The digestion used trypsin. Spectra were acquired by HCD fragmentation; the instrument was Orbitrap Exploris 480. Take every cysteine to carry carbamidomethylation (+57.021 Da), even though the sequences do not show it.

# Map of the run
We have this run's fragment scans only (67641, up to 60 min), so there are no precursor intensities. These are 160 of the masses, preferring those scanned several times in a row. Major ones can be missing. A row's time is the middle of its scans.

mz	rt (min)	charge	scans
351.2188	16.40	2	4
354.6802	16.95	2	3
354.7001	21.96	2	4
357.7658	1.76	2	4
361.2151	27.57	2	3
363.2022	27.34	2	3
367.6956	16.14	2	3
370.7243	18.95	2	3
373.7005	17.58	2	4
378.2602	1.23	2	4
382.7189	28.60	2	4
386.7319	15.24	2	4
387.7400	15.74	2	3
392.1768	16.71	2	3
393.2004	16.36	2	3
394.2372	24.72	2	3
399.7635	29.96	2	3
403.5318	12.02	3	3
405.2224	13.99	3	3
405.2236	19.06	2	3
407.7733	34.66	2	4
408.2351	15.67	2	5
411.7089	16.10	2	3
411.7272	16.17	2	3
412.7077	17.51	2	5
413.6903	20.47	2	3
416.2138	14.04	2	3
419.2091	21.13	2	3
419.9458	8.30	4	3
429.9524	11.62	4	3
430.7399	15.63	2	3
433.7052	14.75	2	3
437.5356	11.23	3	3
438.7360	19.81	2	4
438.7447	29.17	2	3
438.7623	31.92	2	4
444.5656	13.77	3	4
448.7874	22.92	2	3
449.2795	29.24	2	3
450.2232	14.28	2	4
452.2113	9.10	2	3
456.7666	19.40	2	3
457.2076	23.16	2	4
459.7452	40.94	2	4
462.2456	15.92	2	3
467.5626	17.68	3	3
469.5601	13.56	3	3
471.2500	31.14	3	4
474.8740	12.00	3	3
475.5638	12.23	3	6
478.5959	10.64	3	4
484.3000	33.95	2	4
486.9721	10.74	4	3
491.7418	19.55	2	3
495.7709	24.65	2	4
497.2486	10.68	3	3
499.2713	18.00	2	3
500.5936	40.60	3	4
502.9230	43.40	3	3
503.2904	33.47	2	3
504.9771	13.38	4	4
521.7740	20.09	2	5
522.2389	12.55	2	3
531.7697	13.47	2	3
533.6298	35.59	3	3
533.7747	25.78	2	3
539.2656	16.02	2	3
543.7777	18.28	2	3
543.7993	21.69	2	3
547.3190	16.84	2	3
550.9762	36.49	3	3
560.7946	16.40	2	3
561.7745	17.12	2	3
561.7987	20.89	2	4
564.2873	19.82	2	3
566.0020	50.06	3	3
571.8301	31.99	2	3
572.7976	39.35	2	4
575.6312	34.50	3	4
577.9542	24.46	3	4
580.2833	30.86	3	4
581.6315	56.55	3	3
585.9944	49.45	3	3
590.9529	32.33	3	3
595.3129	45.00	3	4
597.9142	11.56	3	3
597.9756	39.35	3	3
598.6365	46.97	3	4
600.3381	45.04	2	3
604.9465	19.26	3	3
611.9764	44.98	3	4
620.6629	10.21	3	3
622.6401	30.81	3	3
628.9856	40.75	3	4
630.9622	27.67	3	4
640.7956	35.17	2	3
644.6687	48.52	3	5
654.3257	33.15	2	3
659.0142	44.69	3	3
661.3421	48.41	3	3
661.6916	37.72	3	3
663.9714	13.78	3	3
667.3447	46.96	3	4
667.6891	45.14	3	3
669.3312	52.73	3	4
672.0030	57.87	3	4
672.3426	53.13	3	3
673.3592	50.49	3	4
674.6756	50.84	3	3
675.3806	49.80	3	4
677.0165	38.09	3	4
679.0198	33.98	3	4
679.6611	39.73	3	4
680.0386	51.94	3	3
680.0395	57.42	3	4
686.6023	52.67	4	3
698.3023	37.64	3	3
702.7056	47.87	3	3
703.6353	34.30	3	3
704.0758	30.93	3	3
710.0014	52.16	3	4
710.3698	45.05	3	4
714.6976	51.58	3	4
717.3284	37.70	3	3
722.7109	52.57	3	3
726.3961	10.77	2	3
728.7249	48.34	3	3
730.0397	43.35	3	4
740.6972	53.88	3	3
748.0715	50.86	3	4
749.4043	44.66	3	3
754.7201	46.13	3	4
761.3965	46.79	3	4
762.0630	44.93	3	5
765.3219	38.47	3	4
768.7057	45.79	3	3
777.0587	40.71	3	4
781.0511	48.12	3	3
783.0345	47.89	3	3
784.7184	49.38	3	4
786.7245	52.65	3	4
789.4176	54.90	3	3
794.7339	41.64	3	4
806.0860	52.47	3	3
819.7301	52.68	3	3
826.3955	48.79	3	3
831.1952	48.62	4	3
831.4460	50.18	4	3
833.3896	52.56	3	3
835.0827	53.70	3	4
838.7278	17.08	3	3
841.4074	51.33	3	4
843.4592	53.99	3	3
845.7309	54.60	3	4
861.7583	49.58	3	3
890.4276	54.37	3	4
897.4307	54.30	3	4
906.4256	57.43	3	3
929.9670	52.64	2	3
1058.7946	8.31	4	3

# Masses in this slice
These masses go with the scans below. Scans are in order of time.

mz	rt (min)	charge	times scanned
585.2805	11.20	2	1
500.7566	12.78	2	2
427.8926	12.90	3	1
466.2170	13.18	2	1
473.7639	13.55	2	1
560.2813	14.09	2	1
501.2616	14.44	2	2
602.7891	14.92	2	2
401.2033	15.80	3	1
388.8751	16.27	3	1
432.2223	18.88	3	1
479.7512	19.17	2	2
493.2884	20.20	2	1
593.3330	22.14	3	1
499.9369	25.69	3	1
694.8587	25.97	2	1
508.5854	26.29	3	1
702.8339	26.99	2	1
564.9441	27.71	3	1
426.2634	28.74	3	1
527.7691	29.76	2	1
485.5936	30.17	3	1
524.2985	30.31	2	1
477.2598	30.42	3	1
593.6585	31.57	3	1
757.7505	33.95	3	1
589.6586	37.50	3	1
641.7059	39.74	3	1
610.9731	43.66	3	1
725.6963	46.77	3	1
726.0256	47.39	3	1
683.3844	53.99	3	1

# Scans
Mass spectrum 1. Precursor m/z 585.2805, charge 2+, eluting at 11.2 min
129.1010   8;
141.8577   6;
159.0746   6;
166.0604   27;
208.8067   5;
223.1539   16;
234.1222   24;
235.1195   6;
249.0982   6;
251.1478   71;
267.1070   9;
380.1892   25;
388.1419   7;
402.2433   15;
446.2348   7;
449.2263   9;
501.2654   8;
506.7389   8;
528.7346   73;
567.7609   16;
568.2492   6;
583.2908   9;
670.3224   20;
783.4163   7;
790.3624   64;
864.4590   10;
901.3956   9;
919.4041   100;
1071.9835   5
Suggested sequence: LHEGESDLNR [0.90]
Annotation: 402.2433 = y3+; 790.3624 = y7+; 919.4041 = y8+; 528.7346 = y9++; 251.1478 = b2+; 380.1892 = b3+; 901.3956 = y8-H2O+; 223.1539 = a2+; 249.0982 = internal-HE-H2O; 267.1070 = internal-HE

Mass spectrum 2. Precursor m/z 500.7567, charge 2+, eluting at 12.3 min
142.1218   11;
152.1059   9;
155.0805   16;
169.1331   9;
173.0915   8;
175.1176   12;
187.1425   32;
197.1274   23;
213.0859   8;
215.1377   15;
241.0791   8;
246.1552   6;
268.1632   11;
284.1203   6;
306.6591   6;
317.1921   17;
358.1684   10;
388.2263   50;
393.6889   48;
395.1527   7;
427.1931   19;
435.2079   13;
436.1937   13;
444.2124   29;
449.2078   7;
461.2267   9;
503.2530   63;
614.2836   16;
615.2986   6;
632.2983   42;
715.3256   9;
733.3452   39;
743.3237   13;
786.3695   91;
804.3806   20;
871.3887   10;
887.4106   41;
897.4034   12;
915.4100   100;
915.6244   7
Suggested sequence: LT(-h2o)ATEDAAAR [0.40]; LTAT(-h2o)EDAAAR [0.25]; other [0.35]
The doubt is over which residue is modified.
Annotation, assuming the first: 175.1176 = y1+; 246.1552 = y2+; 317.1921 = y3+; 388.2263 = y4+; 503.2530 = y5+; 632.2983 = y6+; 733.3452 = y7+; 804.3806 = y8+; 887.4106 = y9+; 444.2124 = y9++; 197.1274 = b2+; 268.1632 = b3+; 614.2836 = y6-H2O+; 715.3256 = y7-H2O+; 358.1684 = y7-H2O++; 786.3695 = y8-H2O+; 393.6889 = y8-H2O++; 435.2079 = y9-H2O++; 169.1331 = a2+; 155.0805 = internal-T(-h2o)A; 173.0915 = internal-AT

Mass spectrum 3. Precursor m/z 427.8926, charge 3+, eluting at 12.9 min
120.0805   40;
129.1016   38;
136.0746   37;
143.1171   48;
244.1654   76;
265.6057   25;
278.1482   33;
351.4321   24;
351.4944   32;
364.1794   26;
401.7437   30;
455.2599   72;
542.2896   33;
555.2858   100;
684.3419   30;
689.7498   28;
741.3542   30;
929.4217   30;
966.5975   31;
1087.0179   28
Suggested sequence: unknown

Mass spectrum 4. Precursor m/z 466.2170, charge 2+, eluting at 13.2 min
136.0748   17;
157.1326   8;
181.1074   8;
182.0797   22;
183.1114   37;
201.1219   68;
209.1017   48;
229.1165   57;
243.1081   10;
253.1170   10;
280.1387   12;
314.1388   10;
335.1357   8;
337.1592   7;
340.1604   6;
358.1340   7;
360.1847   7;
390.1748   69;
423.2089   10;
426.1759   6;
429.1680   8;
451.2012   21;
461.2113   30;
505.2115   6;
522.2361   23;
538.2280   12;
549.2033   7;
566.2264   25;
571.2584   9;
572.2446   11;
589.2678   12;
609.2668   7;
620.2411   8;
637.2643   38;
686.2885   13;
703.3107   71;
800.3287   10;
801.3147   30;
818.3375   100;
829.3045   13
Suggested sequence: LDNQAHAY [0.99]
Annotation: 182.0797 = y1+; 253.1170 = y2+; 390.1748 = y3+; 461.2113 = y4+; 589.2678 = y5+; 703.3107 = y6+; 818.3375 = y7+; 229.1165 = b2+; 340.1604 = b6++; 572.2446 = y5-NH3+; 686.2885 = y6-NH3+; 800.3287 = y7-H2O+; 801.3147 = y7-NH3+; 201.1219 = a2+; 181.1074 = internal-AH-CO; 209.1017 = internal-AH; 243.1081 = internal-NQ; 280.1387 = internal-AHA; 337.1592 = internal-QAH; 358.1340 = internal-DNQ; 429.1680 = internal-DNQA; 451.2012 = internal-NQAH; 136.0748 = Imm-Y

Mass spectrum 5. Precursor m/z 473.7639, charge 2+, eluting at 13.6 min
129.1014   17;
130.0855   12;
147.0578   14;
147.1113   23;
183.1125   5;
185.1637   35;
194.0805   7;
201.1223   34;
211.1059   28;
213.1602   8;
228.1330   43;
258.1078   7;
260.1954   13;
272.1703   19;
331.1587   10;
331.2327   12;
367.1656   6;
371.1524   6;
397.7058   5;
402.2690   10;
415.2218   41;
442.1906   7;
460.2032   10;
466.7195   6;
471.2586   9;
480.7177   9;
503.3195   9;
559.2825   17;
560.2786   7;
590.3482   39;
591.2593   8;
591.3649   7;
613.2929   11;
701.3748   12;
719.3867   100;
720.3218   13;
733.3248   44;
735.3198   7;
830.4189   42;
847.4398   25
Suggested sequence: VQESTAALK [0.99]
Annotation: 147.1113 = y1+; 260.1954 = y2+; 331.2327 = y3+; 402.2690 = y4+; 503.3195 = y5+; 590.3482 = y6+; 719.3867 = y7+; 847.4398 = y8+; 228.1330 = b2+; 129.1014 = y1-H2O+; 130.0855 = y1-NH3+; 701.3748 = y7-H2O+; 830.4189 = y8-NH3+; 415.2218 = y8-H2O++; 211.1059 = b2-NH3+; 258.1078 = internal-QE; 331.1587 = internal-STAA

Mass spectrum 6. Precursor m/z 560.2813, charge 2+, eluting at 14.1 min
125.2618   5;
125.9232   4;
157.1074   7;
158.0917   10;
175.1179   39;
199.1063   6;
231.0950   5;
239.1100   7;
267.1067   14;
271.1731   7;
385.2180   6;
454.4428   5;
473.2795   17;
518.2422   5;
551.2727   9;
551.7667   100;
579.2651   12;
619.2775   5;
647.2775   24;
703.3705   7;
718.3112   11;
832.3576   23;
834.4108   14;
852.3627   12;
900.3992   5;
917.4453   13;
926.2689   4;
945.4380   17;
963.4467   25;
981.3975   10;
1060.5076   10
Suggested sequence: REMTEANLR [0.99]
Annotation: 175.1179 = y1+; 473.2795 = y4+; 703.3705 = y6+; 834.4108 = y7+; 963.4467 = y8+; 518.2422 = b4+; 647.2775 = b5+; 718.3112 = b6+; 832.3576 = b7+; 945.4380 = b8+; 157.1074 = y1-H2O+; 158.0917 = y1-NH3+; 271.1731 = y2-NH3+; 385.2180 = y3-NH3+; 917.4453 = a8+; 551.2727 = precursor-H2O++; 551.7667 = precursor-NH3++; 231.0950 = internal-TE

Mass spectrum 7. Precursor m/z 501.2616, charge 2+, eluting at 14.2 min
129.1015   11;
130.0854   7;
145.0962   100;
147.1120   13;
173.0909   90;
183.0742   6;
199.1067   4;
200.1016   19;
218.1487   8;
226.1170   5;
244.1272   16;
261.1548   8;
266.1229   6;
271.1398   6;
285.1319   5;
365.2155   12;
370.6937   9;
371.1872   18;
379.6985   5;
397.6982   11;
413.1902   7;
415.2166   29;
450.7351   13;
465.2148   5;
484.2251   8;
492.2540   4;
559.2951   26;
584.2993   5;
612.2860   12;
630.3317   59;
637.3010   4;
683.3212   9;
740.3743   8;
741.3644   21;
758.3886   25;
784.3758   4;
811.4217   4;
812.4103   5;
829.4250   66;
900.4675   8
Suggested sequence: TAAQAGHFAK [0.99]
Annotation: 147.1120 = y1+; 218.1487 = y2+; 365.2155 = y3+; 559.2951 = y5+; 630.3317 = y6+; 758.3886 = y7+; 379.6985 = y7++; 829.4250 = y8+; 415.2166 = y8++; 900.4675 = y9+; 450.7351 = y9++; 173.0909 = b2+; 244.1272 = b3+; 637.3010 = b7+; 784.3758 = b8+; 129.1015 = y1-H2O+; 130.0854 = y1-NH3+; 741.3644 = y7-NH3+; 371.1872 = y7-NH3++; 226.1170 = b3-H2O+; 145.0962 = a2+; 492.2540 = precursor-H2O++; 200.1016 = internal-AQ; 266.1229 = internal-AGH; 271.1398 = internal-AAQ; 285.1319 = internal-HF; 413.1902 = internal-AGHF

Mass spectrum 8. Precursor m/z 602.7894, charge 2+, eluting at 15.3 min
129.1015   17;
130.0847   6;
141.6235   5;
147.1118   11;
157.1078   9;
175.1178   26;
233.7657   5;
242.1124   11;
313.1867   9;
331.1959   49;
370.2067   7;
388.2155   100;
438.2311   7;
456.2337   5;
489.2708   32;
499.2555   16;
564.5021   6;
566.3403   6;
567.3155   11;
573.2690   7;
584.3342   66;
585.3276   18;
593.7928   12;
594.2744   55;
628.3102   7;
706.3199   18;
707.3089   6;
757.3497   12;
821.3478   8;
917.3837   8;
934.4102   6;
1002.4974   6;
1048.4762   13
Suggested sequence: RNIDEECLR [0.99]
Annotation: 175.1178 = y1+; 706.3199 = y5+; 821.3478 = y6+; 1048.4762 = y8+; 499.2555 = b4+; 628.3102 = b5+; 757.3497 = b6+; 917.3837 = b7+; 157.1078 = y1-H2O+; 593.7928 = precursor-H2O++; 594.2744 = precursor-NH3++

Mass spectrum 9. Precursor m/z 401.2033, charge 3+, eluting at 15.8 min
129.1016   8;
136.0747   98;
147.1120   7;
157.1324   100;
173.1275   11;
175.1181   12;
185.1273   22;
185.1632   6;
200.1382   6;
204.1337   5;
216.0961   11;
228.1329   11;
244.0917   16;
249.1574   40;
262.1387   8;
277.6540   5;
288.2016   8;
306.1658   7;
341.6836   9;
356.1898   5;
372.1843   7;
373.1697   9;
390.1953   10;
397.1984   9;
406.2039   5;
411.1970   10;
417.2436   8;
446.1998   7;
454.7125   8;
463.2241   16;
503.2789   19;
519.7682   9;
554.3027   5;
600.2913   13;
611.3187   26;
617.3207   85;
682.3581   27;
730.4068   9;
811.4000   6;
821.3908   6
Suggested sequence: YINEAGHELR [0.99]
Annotation: 175.1181 = y1+; 288.2016 = y2+; 417.2436 = y3+; 554.3027 = y4+; 277.6540 = y4++; 611.3187 = y5+; 306.1658 = y5++; 682.3581 = y6+; 341.6836 = y6++; 811.4000 = y7+; 406.2039 = y7++; 463.2241 = y8++; 519.7682 = y9++; 397.1984 = y7-H2O++; 454.7125 = y8-NH3++; 249.1574 = a2+; 200.1382 = internal-IN-CO; 216.0961 = internal-NE-CO; 228.1329 = internal-IN; 244.0917 = internal-NE; 136.0747 = Imm-Y

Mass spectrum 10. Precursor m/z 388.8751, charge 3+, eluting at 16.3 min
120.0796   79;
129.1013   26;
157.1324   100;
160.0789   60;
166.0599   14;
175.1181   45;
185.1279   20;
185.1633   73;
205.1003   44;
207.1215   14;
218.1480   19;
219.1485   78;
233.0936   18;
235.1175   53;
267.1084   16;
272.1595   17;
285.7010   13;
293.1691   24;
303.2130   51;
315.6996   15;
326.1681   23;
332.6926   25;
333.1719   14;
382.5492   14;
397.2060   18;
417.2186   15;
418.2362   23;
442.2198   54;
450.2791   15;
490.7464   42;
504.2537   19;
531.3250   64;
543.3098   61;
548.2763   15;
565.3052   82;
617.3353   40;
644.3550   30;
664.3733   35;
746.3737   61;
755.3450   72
Suggested sequence: ALPHELSGGQR [0.99]
Annotation: 175.1181 = y1+; 417.2186 = y4+; 504.2537 = y5+; 617.3353 = y6+; 746.3737 = y7+; 442.2198 = y8++; 490.7464 = y9++; 185.1279 = b2+; 548.2763 = b5+; 157.1324 = a2+

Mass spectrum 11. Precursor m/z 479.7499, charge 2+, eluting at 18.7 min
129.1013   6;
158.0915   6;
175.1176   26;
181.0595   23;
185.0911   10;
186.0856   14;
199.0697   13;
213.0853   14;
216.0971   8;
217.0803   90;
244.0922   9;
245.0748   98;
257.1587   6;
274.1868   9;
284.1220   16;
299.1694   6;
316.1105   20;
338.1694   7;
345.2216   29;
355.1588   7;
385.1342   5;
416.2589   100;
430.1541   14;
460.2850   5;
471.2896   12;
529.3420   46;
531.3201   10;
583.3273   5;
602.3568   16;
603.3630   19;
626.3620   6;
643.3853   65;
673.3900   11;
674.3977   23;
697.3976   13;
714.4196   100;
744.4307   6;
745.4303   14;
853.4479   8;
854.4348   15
Suggested sequence: DEANIAAVR [0.99]
Annotation: 175.1176 = y1+; 274.1868 = y2+; 345.2216 = y3+; 416.2589 = y4+; 529.3420 = y5+; 643.3853 = y6+; 714.4196 = y7+; 245.0748 = b2+; 316.1105 = b3+; 430.1541 = b4+; 158.0915 = y1-NH3+; 257.1587 = y2-NH3+; 626.3620 = y6-NH3+; 697.3976 = y7-NH3+; 217.0803 = a2+; 186.0856 = internal-AN; 299.1694 = internal-ANI

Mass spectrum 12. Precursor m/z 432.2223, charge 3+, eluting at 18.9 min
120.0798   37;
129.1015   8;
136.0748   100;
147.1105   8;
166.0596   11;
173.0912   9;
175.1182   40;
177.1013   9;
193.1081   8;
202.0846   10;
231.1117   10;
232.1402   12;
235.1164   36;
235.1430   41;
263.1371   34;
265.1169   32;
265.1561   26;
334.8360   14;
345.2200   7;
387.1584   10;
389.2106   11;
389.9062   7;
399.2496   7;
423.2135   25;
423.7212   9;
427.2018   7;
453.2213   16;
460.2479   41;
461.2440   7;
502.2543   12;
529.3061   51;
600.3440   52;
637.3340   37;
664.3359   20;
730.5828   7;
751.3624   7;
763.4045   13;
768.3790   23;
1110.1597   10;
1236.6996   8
Suggested sequence: no peptide assigned

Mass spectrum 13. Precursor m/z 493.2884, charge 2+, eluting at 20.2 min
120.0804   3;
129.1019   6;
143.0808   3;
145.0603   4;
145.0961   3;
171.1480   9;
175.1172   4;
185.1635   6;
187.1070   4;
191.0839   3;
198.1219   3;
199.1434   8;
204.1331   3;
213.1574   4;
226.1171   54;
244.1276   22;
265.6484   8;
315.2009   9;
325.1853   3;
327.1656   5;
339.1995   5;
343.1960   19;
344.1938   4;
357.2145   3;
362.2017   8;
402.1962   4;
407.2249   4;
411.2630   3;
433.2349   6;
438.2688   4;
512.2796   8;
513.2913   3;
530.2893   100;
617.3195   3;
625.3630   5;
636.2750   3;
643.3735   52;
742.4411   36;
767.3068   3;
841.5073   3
Suggested sequence: GSVVLPAGTGK [0.99]
Annotation: 204.1331 = y2+; 362.2017 = y4+; 433.2349 = y5+; 530.2893 = y6+; 265.6484 = y6++; 643.3735 = y7+; 742.4411 = y8+; 841.5073 = y9+; 145.0603 = b2+; 244.1276 = b3+; 343.1960 = b4+; 129.1019 = y1-H2O+; 187.1070 = y2-NH3+; 344.1938 = y4-H2O+; 512.2796 = y6-H2O+; 625.3630 = y7-H2O+; 226.1171 = b3-H2O+; 325.1853 = b4-H2O+; 438.2688 = b5-H2O+; 315.2009 = a4+; 171.1480 = internal-VV-CO; 185.1635 = internal-VL-CO; 199.1434 = internal-VV; 213.1574 = internal-VL; 327.1656 = internal-PAGT; 339.1995 = internal-LPAG

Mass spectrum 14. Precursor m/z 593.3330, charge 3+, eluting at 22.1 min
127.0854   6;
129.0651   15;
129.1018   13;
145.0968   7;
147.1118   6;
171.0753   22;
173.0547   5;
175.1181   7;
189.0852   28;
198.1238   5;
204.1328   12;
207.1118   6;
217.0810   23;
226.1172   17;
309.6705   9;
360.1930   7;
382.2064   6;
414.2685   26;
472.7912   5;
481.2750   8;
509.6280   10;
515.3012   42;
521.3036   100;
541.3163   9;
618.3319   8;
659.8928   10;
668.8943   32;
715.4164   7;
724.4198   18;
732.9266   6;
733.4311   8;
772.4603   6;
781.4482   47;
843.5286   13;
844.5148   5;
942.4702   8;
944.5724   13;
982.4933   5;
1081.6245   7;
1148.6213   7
Suggested sequence: TDPQGVVHTSTLKPIGK [0.99]
Annotation: 147.1118 = y1+; 204.1328 = y2+; 414.2685 = y4+; 843.5286 = y8+; 944.5724 = y9+; 472.7912 = y9++; 1081.6245 = y10+; 541.3163 = y10++; 668.8943 = y13++; 732.9266 = y14++; 781.4482 = y15++; 521.3036 = y15+++; 217.0810 = b2+; 129.1018 = y1-H2O+; 659.8928 = y13-H2O++; 724.4198 = y14-NH3++; 772.4603 = y15-H2O++; 189.0852 = a2+; 198.1238 = internal-PQ-CO; 226.1172 = internal-PQ; 382.2064 = internal-PQGV; 481.2750 = internal-PQGVV; 618.3319 = internal-PQGVVH; 733.4311 = y14++ isotope

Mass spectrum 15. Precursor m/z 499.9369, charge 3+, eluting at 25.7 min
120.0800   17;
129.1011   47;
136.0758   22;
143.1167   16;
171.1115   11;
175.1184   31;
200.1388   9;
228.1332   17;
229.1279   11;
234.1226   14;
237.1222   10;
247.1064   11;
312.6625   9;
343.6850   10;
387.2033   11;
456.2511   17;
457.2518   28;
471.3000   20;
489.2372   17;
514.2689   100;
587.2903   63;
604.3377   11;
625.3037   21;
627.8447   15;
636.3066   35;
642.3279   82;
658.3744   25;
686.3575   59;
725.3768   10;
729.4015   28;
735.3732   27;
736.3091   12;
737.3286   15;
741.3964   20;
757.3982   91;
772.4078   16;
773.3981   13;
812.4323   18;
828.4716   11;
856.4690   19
Suggested sequence: RDLAMVAVQGPNAR [0.99]
Annotation: 175.1184 = y1+; 457.2518 = y4+; 229.1279 = y4++; 514.2689 = y5+; 642.3279 = y6+; 741.3964 = y7+; 812.4323 = y8+; 456.2511 = b4+; 587.2903 = b5+; 686.3575 = b6+; 343.6850 = b6++; 757.3982 = b7+; 856.4690 = b8+; 625.3037 = y6-NH3+; 729.4015 = a7+; 828.4716 = a8+; 143.1167 = internal-VA-CO; 171.1115 = internal-VA; 200.1388 = internal-VQ-CO; 228.1332 = internal-VQ

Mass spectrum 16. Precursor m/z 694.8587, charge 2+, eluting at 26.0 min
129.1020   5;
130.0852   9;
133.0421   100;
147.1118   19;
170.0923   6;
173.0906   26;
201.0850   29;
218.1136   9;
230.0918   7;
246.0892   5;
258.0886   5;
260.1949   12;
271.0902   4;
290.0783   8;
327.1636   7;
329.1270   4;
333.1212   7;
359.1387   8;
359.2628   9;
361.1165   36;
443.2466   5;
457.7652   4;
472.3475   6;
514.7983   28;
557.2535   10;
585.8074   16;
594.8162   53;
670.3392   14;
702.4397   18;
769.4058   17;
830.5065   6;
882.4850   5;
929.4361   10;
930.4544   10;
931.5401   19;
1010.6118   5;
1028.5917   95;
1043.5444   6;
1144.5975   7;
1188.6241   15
Suggested sequence: AECPTQTEIVIK [0.99]
Annotation: 147.1118 = y1+; 260.1949 = y2+; 359.2628 = y3+; 472.3475 = y4+; 702.4397 = y6+; 931.5401 = y8+; 1028.5917 = y9+; 514.7983 = y9++; 1188.6241 = y10+; 594.8162 = y10++; 201.0850 = b2+; 361.1165 = b3+; 129.1020 = y1-H2O+; 130.0852 = y1-NH3+; 457.7652 = y8-NH3++; 585.8074 = y10-H2O++; 173.0906 = a2+; 333.1212 = a3+; 258.0886 = internal-CP; 290.0783 = internal-EC; 327.1636 = internal-PTQ; 359.1387 = internal-CPT; 443.2466 = internal-TEIV; 557.2535 = internal-PTQTE; 670.3392 = internal-PTQTEI; 133.0421 = Imm-C(cam)

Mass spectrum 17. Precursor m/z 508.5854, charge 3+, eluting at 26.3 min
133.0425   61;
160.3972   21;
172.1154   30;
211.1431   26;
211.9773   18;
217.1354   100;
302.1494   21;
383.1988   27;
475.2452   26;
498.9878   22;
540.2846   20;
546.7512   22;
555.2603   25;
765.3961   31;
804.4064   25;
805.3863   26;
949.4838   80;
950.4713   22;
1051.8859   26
Suggested sequence: MLGLCPSPQHVER [0.90]
Annotation: 540.2846 = y4+; 765.3961 = y6+; 383.1988 = y6++; 949.4838 = y8+; 475.2452 = y8++; 555.2603 = y9++; 302.1494 = b3+; 546.7512 = y9-NH3++; 217.1354 = a2+; 133.0425 = Imm-C(cam)

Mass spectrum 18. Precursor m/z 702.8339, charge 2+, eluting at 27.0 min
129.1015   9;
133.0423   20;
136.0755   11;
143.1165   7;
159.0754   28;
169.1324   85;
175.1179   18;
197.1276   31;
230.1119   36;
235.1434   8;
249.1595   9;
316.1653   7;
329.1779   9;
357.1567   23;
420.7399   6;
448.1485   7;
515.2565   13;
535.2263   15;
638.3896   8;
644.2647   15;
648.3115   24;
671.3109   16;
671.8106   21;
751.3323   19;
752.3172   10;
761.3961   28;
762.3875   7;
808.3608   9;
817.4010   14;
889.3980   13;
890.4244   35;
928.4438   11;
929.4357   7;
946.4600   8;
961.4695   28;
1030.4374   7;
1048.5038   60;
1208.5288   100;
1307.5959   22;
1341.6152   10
Suggested sequence: PVCSAEIICAER [0.99]
Annotation: 175.1179 = y1+; 535.2263 = y4+; 648.3115 = y5+; 761.3961 = y6+; 890.4244 = y7+; 961.4695 = y8+; 1048.5038 = y9+; 1208.5288 = y10+; 1307.5959 = y11+; 197.1276 = b2+; 357.1567 = b3+; 644.2647 = b6+; 169.1324 = a2+; 159.0754 = internal-SA; 448.1485 = internal-CSAE; 133.0423 = Imm-C(cam)

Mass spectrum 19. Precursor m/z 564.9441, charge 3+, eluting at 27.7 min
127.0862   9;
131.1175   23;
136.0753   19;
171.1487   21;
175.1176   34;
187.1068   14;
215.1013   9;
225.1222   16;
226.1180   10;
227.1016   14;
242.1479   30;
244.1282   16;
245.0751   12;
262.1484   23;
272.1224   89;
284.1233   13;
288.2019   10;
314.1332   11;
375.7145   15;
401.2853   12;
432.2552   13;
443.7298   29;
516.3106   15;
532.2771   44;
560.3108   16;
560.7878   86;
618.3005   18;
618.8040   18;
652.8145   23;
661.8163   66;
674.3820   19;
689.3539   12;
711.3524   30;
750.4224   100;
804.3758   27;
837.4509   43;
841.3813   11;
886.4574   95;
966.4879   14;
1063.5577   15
Suggested sequence: GDVVSDGPESPHDILR [0.99]
Annotation: 175.1176 = y1+; 288.2019 = y2+; 401.2853 = y3+; 516.3106 = y4+; 750.4224 = y6+; 375.7145 = y6++; 837.4509 = y7+; 966.4879 = y8+; 532.2771 = y9++; 560.7878 = y10++; 618.3005 = y11++; 661.8163 = y12++; 711.3524 = y13++; 272.1224 = b3+; 652.8145 = y12-H2O++; 244.1282 = a3+; 187.1068 = internal-VS; 215.1013 = internal-DV; 227.1016 = internal-PE; 284.1233 = internal-GPE; 314.1332 = internal-PES; 618.8040 = y11++ isotope

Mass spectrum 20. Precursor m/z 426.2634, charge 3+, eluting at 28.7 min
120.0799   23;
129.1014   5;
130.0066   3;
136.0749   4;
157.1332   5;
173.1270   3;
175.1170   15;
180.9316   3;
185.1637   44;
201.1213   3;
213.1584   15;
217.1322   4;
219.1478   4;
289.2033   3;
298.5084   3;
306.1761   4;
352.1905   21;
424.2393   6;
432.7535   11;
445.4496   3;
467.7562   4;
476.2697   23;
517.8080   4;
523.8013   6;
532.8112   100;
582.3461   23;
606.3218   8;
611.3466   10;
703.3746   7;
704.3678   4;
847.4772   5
Suggested sequence: LVISPRPPIER [0.99]
Annotation: 175.1170 = y1+; 611.3466 = y5+; 306.1761 = y5++; 432.7535 = y7++; 476.2697 = y8++; 532.8112 = y9++; 582.3461 = y10++; 213.1584 = b2+; 847.4772 = y7-NH3+; 424.2393 = y7-NH3++; 467.7562 = y8-NH3++; 523.8013 = y9-H2O++; 185.1637 = a2+; 173.1270 = internal-IS-CO; 201.1213 = internal-IS

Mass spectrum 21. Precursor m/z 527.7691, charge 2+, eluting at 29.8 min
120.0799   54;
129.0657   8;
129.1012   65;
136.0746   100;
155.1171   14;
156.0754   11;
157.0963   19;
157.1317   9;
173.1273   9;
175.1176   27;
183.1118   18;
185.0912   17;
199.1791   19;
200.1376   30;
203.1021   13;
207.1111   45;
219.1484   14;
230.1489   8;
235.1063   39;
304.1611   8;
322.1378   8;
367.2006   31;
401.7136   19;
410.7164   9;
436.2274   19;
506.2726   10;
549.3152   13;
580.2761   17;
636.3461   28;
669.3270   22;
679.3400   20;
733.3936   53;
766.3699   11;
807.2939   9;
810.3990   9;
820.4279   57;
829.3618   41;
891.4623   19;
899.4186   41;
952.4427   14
Suggested sequence: YASPSLFNR [0.99]
Annotation: 175.1176 = y1+; 436.2274 = y3+; 549.3152 = y4+; 636.3461 = y5+; 733.3936 = y6+; 367.2006 = y6++; 820.4279 = y7+; 410.7164 = y7++; 891.4623 = y8+; 235.1063 = b2+; 322.1378 = b3+; 766.3699 = b7+; 401.7136 = y7-H2O++; 207.1111 = a2+; 157.0963 = internal-SP-CO; 185.0912 = internal-SP; 120.0799 = Imm-F; 136.0746 = Imm-Y

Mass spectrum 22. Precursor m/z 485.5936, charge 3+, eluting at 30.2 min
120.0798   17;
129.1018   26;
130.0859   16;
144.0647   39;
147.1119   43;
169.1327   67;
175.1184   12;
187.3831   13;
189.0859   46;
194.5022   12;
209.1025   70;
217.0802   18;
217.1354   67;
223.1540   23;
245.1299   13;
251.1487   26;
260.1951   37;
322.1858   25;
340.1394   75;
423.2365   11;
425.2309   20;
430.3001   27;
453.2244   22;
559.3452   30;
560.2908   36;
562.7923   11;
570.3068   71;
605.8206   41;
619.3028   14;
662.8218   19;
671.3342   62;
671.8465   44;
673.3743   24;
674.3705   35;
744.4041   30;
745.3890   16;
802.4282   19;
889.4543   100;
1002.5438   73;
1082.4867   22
Suggested sequence: IMAHLSQDEGLLK [0.99]
Annotation: 147.1119 = y1+; 260.1951 = y2+; 430.3001 = y4+; 559.3452 = y5+; 674.3705 = y6+; 802.4282 = y7+; 889.4543 = y8+; 1002.5438 = y9+; 570.3068 = y10++; 605.8206 = y11++; 671.3342 = y12++; 245.1299 = b2+; 453.2244 = b4+; 1082.4867 = b10+; 129.1018 = y1-H2O+; 130.0859 = y1-NH3+; 662.8218 = y12-NH3++; 217.1354 = a2+; 425.2309 = a4+; 209.1025 = internal-AH; 223.1540 = internal-HL-CO; 251.1487 = internal-HL; 322.1858 = internal-AHL; 340.1394 = internal-MAH

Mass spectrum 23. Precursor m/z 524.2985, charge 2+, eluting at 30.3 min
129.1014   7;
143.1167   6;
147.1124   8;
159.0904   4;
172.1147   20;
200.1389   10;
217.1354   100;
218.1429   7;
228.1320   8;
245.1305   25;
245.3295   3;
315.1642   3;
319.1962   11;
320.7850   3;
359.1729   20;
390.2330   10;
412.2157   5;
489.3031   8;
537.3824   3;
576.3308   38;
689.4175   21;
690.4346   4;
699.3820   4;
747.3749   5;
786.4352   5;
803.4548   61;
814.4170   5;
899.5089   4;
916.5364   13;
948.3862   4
Suggested sequence: MLNISVATAK [0.99]
Annotation: 147.1124 = y1+; 319.1962 = y3+; 390.2330 = y4+; 489.3031 = y5+; 576.3308 = y6+; 689.4175 = y7+; 803.4548 = y8+; 916.5364 = y9+; 245.1305 = b2+; 359.1729 = b3+; 129.1014 = y1-H2O+; 200.1389 = y2-H2O+; 786.4352 = y8-NH3+; 899.5089 = y9-NH3+; 217.1354 = a2+; 228.1320 = internal-LN; 315.1642 = internal-NIS

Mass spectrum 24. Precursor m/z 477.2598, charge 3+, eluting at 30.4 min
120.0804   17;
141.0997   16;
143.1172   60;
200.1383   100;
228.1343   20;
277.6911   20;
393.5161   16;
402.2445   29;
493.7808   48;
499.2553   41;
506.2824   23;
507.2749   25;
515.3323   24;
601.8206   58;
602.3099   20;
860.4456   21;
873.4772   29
Suggested sequence: NITDIDDKIINR [0.90]
Annotation: 402.2445 = y3+; 515.3323 = y4+; 873.4772 = y7+; 493.7808 = y8++; 601.8206 = y10++; 228.1343 = b2+; 200.1383 = a2+

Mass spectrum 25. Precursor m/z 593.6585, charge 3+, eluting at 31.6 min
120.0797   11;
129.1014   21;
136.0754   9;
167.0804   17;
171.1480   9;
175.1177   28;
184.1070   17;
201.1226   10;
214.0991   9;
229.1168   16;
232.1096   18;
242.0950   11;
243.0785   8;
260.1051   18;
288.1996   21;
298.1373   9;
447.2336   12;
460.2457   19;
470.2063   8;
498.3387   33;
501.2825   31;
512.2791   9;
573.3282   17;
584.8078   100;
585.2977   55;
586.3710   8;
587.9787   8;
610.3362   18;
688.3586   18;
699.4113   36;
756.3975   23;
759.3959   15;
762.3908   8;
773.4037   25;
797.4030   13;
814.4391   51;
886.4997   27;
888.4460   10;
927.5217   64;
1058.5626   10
Suggested sequence: KQM(ox)GVPVHINIEEIR [0.85]; other [0.15]
Annotation: 175.1177 = y1+; 288.1996 = y2+; 773.4037 = y6+; 886.4997 = y7+; 512.2791 = y8++; 610.3362 = y10++; 756.3975 = b7+; 447.2336 = b8++; 120.0797 = b2-H2O++; 587.9787 = precursor-NH3+++

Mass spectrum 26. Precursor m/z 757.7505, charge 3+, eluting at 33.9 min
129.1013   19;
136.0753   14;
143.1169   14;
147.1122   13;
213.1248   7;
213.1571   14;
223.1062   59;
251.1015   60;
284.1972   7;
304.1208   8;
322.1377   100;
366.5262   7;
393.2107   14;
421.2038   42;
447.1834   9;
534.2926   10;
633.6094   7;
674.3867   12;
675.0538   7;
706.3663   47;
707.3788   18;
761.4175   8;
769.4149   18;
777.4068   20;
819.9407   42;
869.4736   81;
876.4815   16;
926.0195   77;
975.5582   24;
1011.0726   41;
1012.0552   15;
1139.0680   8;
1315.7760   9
Suggested sequence: SYAVIVTGGKQYKVAPGEYLK [0.99]
Annotation: 147.1122 = y1+; 706.3663 = y6+; 777.4068 = y7+; 876.4815 = y8+; 769.4149 = y14++; 819.9407 = y15++; 869.4736 = y16++; 926.0195 = y17++; 975.5582 = y18++; 1011.0726 = y19++; 674.3867 = y19+++; 251.1015 = b2+; 322.1377 = b3+; 421.2038 = b4+; 534.2926 = b5+; 129.1013 = y1-H2O+; 223.1062 = a2+; 393.2107 = a4+; 213.1571 = internal-VI; 284.1972 = internal-AVI; 447.1834 = internal-PGEY; 136.0753 = Imm-Y

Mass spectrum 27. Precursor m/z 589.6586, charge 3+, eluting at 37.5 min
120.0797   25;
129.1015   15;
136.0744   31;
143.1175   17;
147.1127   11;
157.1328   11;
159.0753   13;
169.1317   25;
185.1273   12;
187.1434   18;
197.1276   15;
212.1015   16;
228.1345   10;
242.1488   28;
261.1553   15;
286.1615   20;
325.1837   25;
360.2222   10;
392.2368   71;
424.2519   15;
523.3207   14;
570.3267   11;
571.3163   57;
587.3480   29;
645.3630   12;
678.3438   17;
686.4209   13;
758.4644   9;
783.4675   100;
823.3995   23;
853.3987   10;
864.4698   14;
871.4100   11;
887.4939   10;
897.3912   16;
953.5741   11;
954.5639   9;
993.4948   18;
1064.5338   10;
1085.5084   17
Suggested sequence: GTAAEIEAAGIPVQVVNK [0.99]
Annotation: 147.1127 = y1+; 261.1553 = y2+; 360.2222 = y3+; 587.3480 = y5+; 686.4209 = y6+; 783.4675 = y7+; 392.2368 = y7++; 953.5741 = y9+; 159.0753 = b2+; 871.4100 = b10+; 129.1015 = y1-H2O+; 570.3267 = y5-NH3+; 212.1015 = b3-H2O+; 853.3987 = b10-H2O+; 242.1488 = internal-AGI; 325.1837 = internal-PVQ; 424.2519 = internal-PVQV; 523.3207 = internal-PVQVV

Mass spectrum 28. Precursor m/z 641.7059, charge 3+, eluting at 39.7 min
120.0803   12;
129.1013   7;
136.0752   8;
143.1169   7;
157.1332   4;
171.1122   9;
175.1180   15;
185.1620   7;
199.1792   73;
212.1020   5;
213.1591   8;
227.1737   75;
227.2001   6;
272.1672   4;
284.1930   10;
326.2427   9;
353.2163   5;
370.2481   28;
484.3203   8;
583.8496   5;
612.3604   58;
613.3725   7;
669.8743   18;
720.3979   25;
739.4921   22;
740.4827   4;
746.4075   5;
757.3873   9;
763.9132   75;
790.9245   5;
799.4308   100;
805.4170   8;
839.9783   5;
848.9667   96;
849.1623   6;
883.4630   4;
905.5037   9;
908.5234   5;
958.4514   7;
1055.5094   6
Suggested sequence: ILVASTDGGLAADVRPLVR [0.99]
Annotation: 175.1180 = y1+; 484.3203 = y4+; 739.4921 = y6+; 370.2481 = y6++; 583.8496 = y11++; 612.3604 = y12++; 669.8743 = y13++; 763.9132 = y15++; 799.4308 = y16++; 848.9667 = y17++; 905.5037 = y18++; 227.1737 = b2+; 326.2427 = b3+; 720.3979 = b15++; 908.5234 = y8-NH3+; 790.9245 = y16-NH3++; 199.1792 = a2+; 143.1169 = internal-VA-CO; 171.1122 = internal-VA; 185.1620 = internal-LV-CO; 213.1591 = internal-LV; 284.1930 = internal-LVA

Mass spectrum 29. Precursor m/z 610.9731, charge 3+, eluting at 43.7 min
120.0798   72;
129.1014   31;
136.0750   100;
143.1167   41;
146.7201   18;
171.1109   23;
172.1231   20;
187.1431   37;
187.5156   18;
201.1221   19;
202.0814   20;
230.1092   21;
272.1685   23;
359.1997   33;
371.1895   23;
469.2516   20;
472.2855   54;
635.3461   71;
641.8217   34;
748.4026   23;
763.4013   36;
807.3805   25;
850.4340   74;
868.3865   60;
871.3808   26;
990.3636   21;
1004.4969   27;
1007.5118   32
Suggested sequence: NFKDESFISQYLSPR [0.99]
Annotation: 272.1685 = y2+; 359.1997 = y3+; 472.2855 = y4+; 635.3461 = y5+; 763.4013 = y6+; 850.4340 = y7+; 868.3865 = b7+; 201.1221 = internal-IS; 120.0798 = Imm-F; 136.0750 = Imm-Y

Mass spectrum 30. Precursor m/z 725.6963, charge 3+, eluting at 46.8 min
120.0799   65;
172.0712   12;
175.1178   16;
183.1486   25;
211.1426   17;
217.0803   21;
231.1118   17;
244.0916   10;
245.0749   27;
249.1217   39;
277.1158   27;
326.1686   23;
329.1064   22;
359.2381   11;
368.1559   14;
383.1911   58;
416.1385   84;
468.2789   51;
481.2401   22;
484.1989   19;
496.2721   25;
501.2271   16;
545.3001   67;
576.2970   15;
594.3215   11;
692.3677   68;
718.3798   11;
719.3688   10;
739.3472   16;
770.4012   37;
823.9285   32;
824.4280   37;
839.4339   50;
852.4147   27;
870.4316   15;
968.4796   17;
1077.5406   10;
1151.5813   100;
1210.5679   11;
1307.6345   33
Suggested sequence: DENGIPLDGIPFHPYYTVK [0.90]
Annotation: 770.4012 = y6+; 1151.5813 = y9+; 576.2970 = y9++; 823.9285 = y14++; 245.0749 = b2+; 416.1385 = b4+; 217.0803 = a2+; 326.1686 = internal-PLD; 383.1911 = internal-PLDG; 496.2721 = internal-PLDGI; 120.0799 = Imm-F; 824.4280 = y14++ isotope

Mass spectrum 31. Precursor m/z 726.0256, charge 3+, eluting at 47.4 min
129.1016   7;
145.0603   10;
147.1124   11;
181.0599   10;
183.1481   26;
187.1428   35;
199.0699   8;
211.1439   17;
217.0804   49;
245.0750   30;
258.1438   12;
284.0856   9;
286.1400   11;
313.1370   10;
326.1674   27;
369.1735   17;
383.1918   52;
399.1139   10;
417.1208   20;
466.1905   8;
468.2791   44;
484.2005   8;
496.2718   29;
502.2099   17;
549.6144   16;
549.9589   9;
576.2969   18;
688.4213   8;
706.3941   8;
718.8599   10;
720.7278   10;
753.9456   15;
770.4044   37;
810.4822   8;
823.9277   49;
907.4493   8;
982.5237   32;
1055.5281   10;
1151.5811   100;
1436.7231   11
Against scan 30, the neutral mass is about 0.99 Da heavier. The peaks in common include that scan's b2+, y6+, y9+, y9++ and y14++. Moved by the same mass: scan 30's b4+ to 417.1208.
Suggested sequence: DEN(deam)GIPLDGIPFHPYYTVK [0.90]
Annotation: 147.1124 = y1+; 770.4044 = y6+; 907.4493 = y7+; 1151.5811 = y9+; 576.2969 = y9++; 1436.7231 = y12+; 718.8599 = y12++; 823.9277 = y14++; 245.0750 = b2+; 417.1208 = b4+; 129.1016 = y1-H2O+; 399.1139 = b4-H2O+; 217.0804 = a2+; 183.1481 = internal-IP-CO; 211.1439 = internal-IP; 286.1400 = internal-N(deam)GI; 326.1674 = internal-PLD; 383.1918 = internal-N(deam)GIP; 496.2718 = internal-PLDGI

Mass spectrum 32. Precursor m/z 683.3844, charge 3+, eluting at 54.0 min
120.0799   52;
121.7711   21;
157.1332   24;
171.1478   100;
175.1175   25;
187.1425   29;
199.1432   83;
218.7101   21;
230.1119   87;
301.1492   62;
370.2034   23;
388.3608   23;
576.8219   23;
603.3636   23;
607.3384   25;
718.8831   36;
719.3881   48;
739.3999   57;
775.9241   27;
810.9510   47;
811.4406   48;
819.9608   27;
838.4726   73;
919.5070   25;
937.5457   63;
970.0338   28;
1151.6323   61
Suggested sequence: VVTQALADVDVVVHVVEAGK [0.90]
Annotation: 739.3999 = y7+; 370.2034 = y7++; 838.4726 = y8+; 937.5457 = y9+; 1151.6323 = y11+; 718.8831 = y14++; 810.9510 = y16++; 199.1432 = b2+; 171.1478 = a2+; 230.1119 = internal-TQ; 301.1492 = internal-TQA; 719.3881 = y14++ isotope

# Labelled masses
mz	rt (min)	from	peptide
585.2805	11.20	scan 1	LHEGESDLNR
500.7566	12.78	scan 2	LT(-h2o)ATEDAAAR (only a guess)
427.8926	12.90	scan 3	unknown
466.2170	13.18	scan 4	LDNQAHAY
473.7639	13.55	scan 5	VQESTAALK
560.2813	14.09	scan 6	REMTEANLR
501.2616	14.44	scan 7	TAAQAGHFAK
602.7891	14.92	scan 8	RNIDEECLR
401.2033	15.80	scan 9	YINEAGHELR
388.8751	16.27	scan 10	ALPHELSGGQR
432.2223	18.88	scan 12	unknown
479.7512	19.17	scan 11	DEANIAAVR
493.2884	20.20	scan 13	GSVVLPAGTGK
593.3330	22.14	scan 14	TDPQGVVHTSTLKPIGK
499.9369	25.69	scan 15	RDLAMVAVQGPNAR
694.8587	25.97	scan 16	AECPTQTEIVIK
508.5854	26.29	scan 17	MLGLCPSPQHVER
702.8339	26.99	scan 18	PVCSAEIICAER
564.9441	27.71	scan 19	GDVVSDGPESPHDILR
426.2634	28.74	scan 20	LVISPRPPIER
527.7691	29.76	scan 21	YASPSLFNR
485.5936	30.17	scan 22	IMAHLSQDEGLLK
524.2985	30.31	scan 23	MLNISVATAK
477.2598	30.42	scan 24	NITDIDDKIINR
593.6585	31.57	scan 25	KQM(ox)GVPVHINIEEIR
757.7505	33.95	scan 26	SYAVIVTGGKQYKVAPGEYLK
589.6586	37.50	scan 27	GTAAEIEAAGIPVQVVNK
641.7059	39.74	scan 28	ILVASTDGGLAADVRPLVR
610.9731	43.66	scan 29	NFKDESFISQYLSPR
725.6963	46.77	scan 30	DENGIPLDGIPFHPYYTVK
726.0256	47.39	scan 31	DEN(deam)GIPLDGIPFHPYYTVK
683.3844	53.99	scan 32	VVTQALADVDVVVHVVEAGK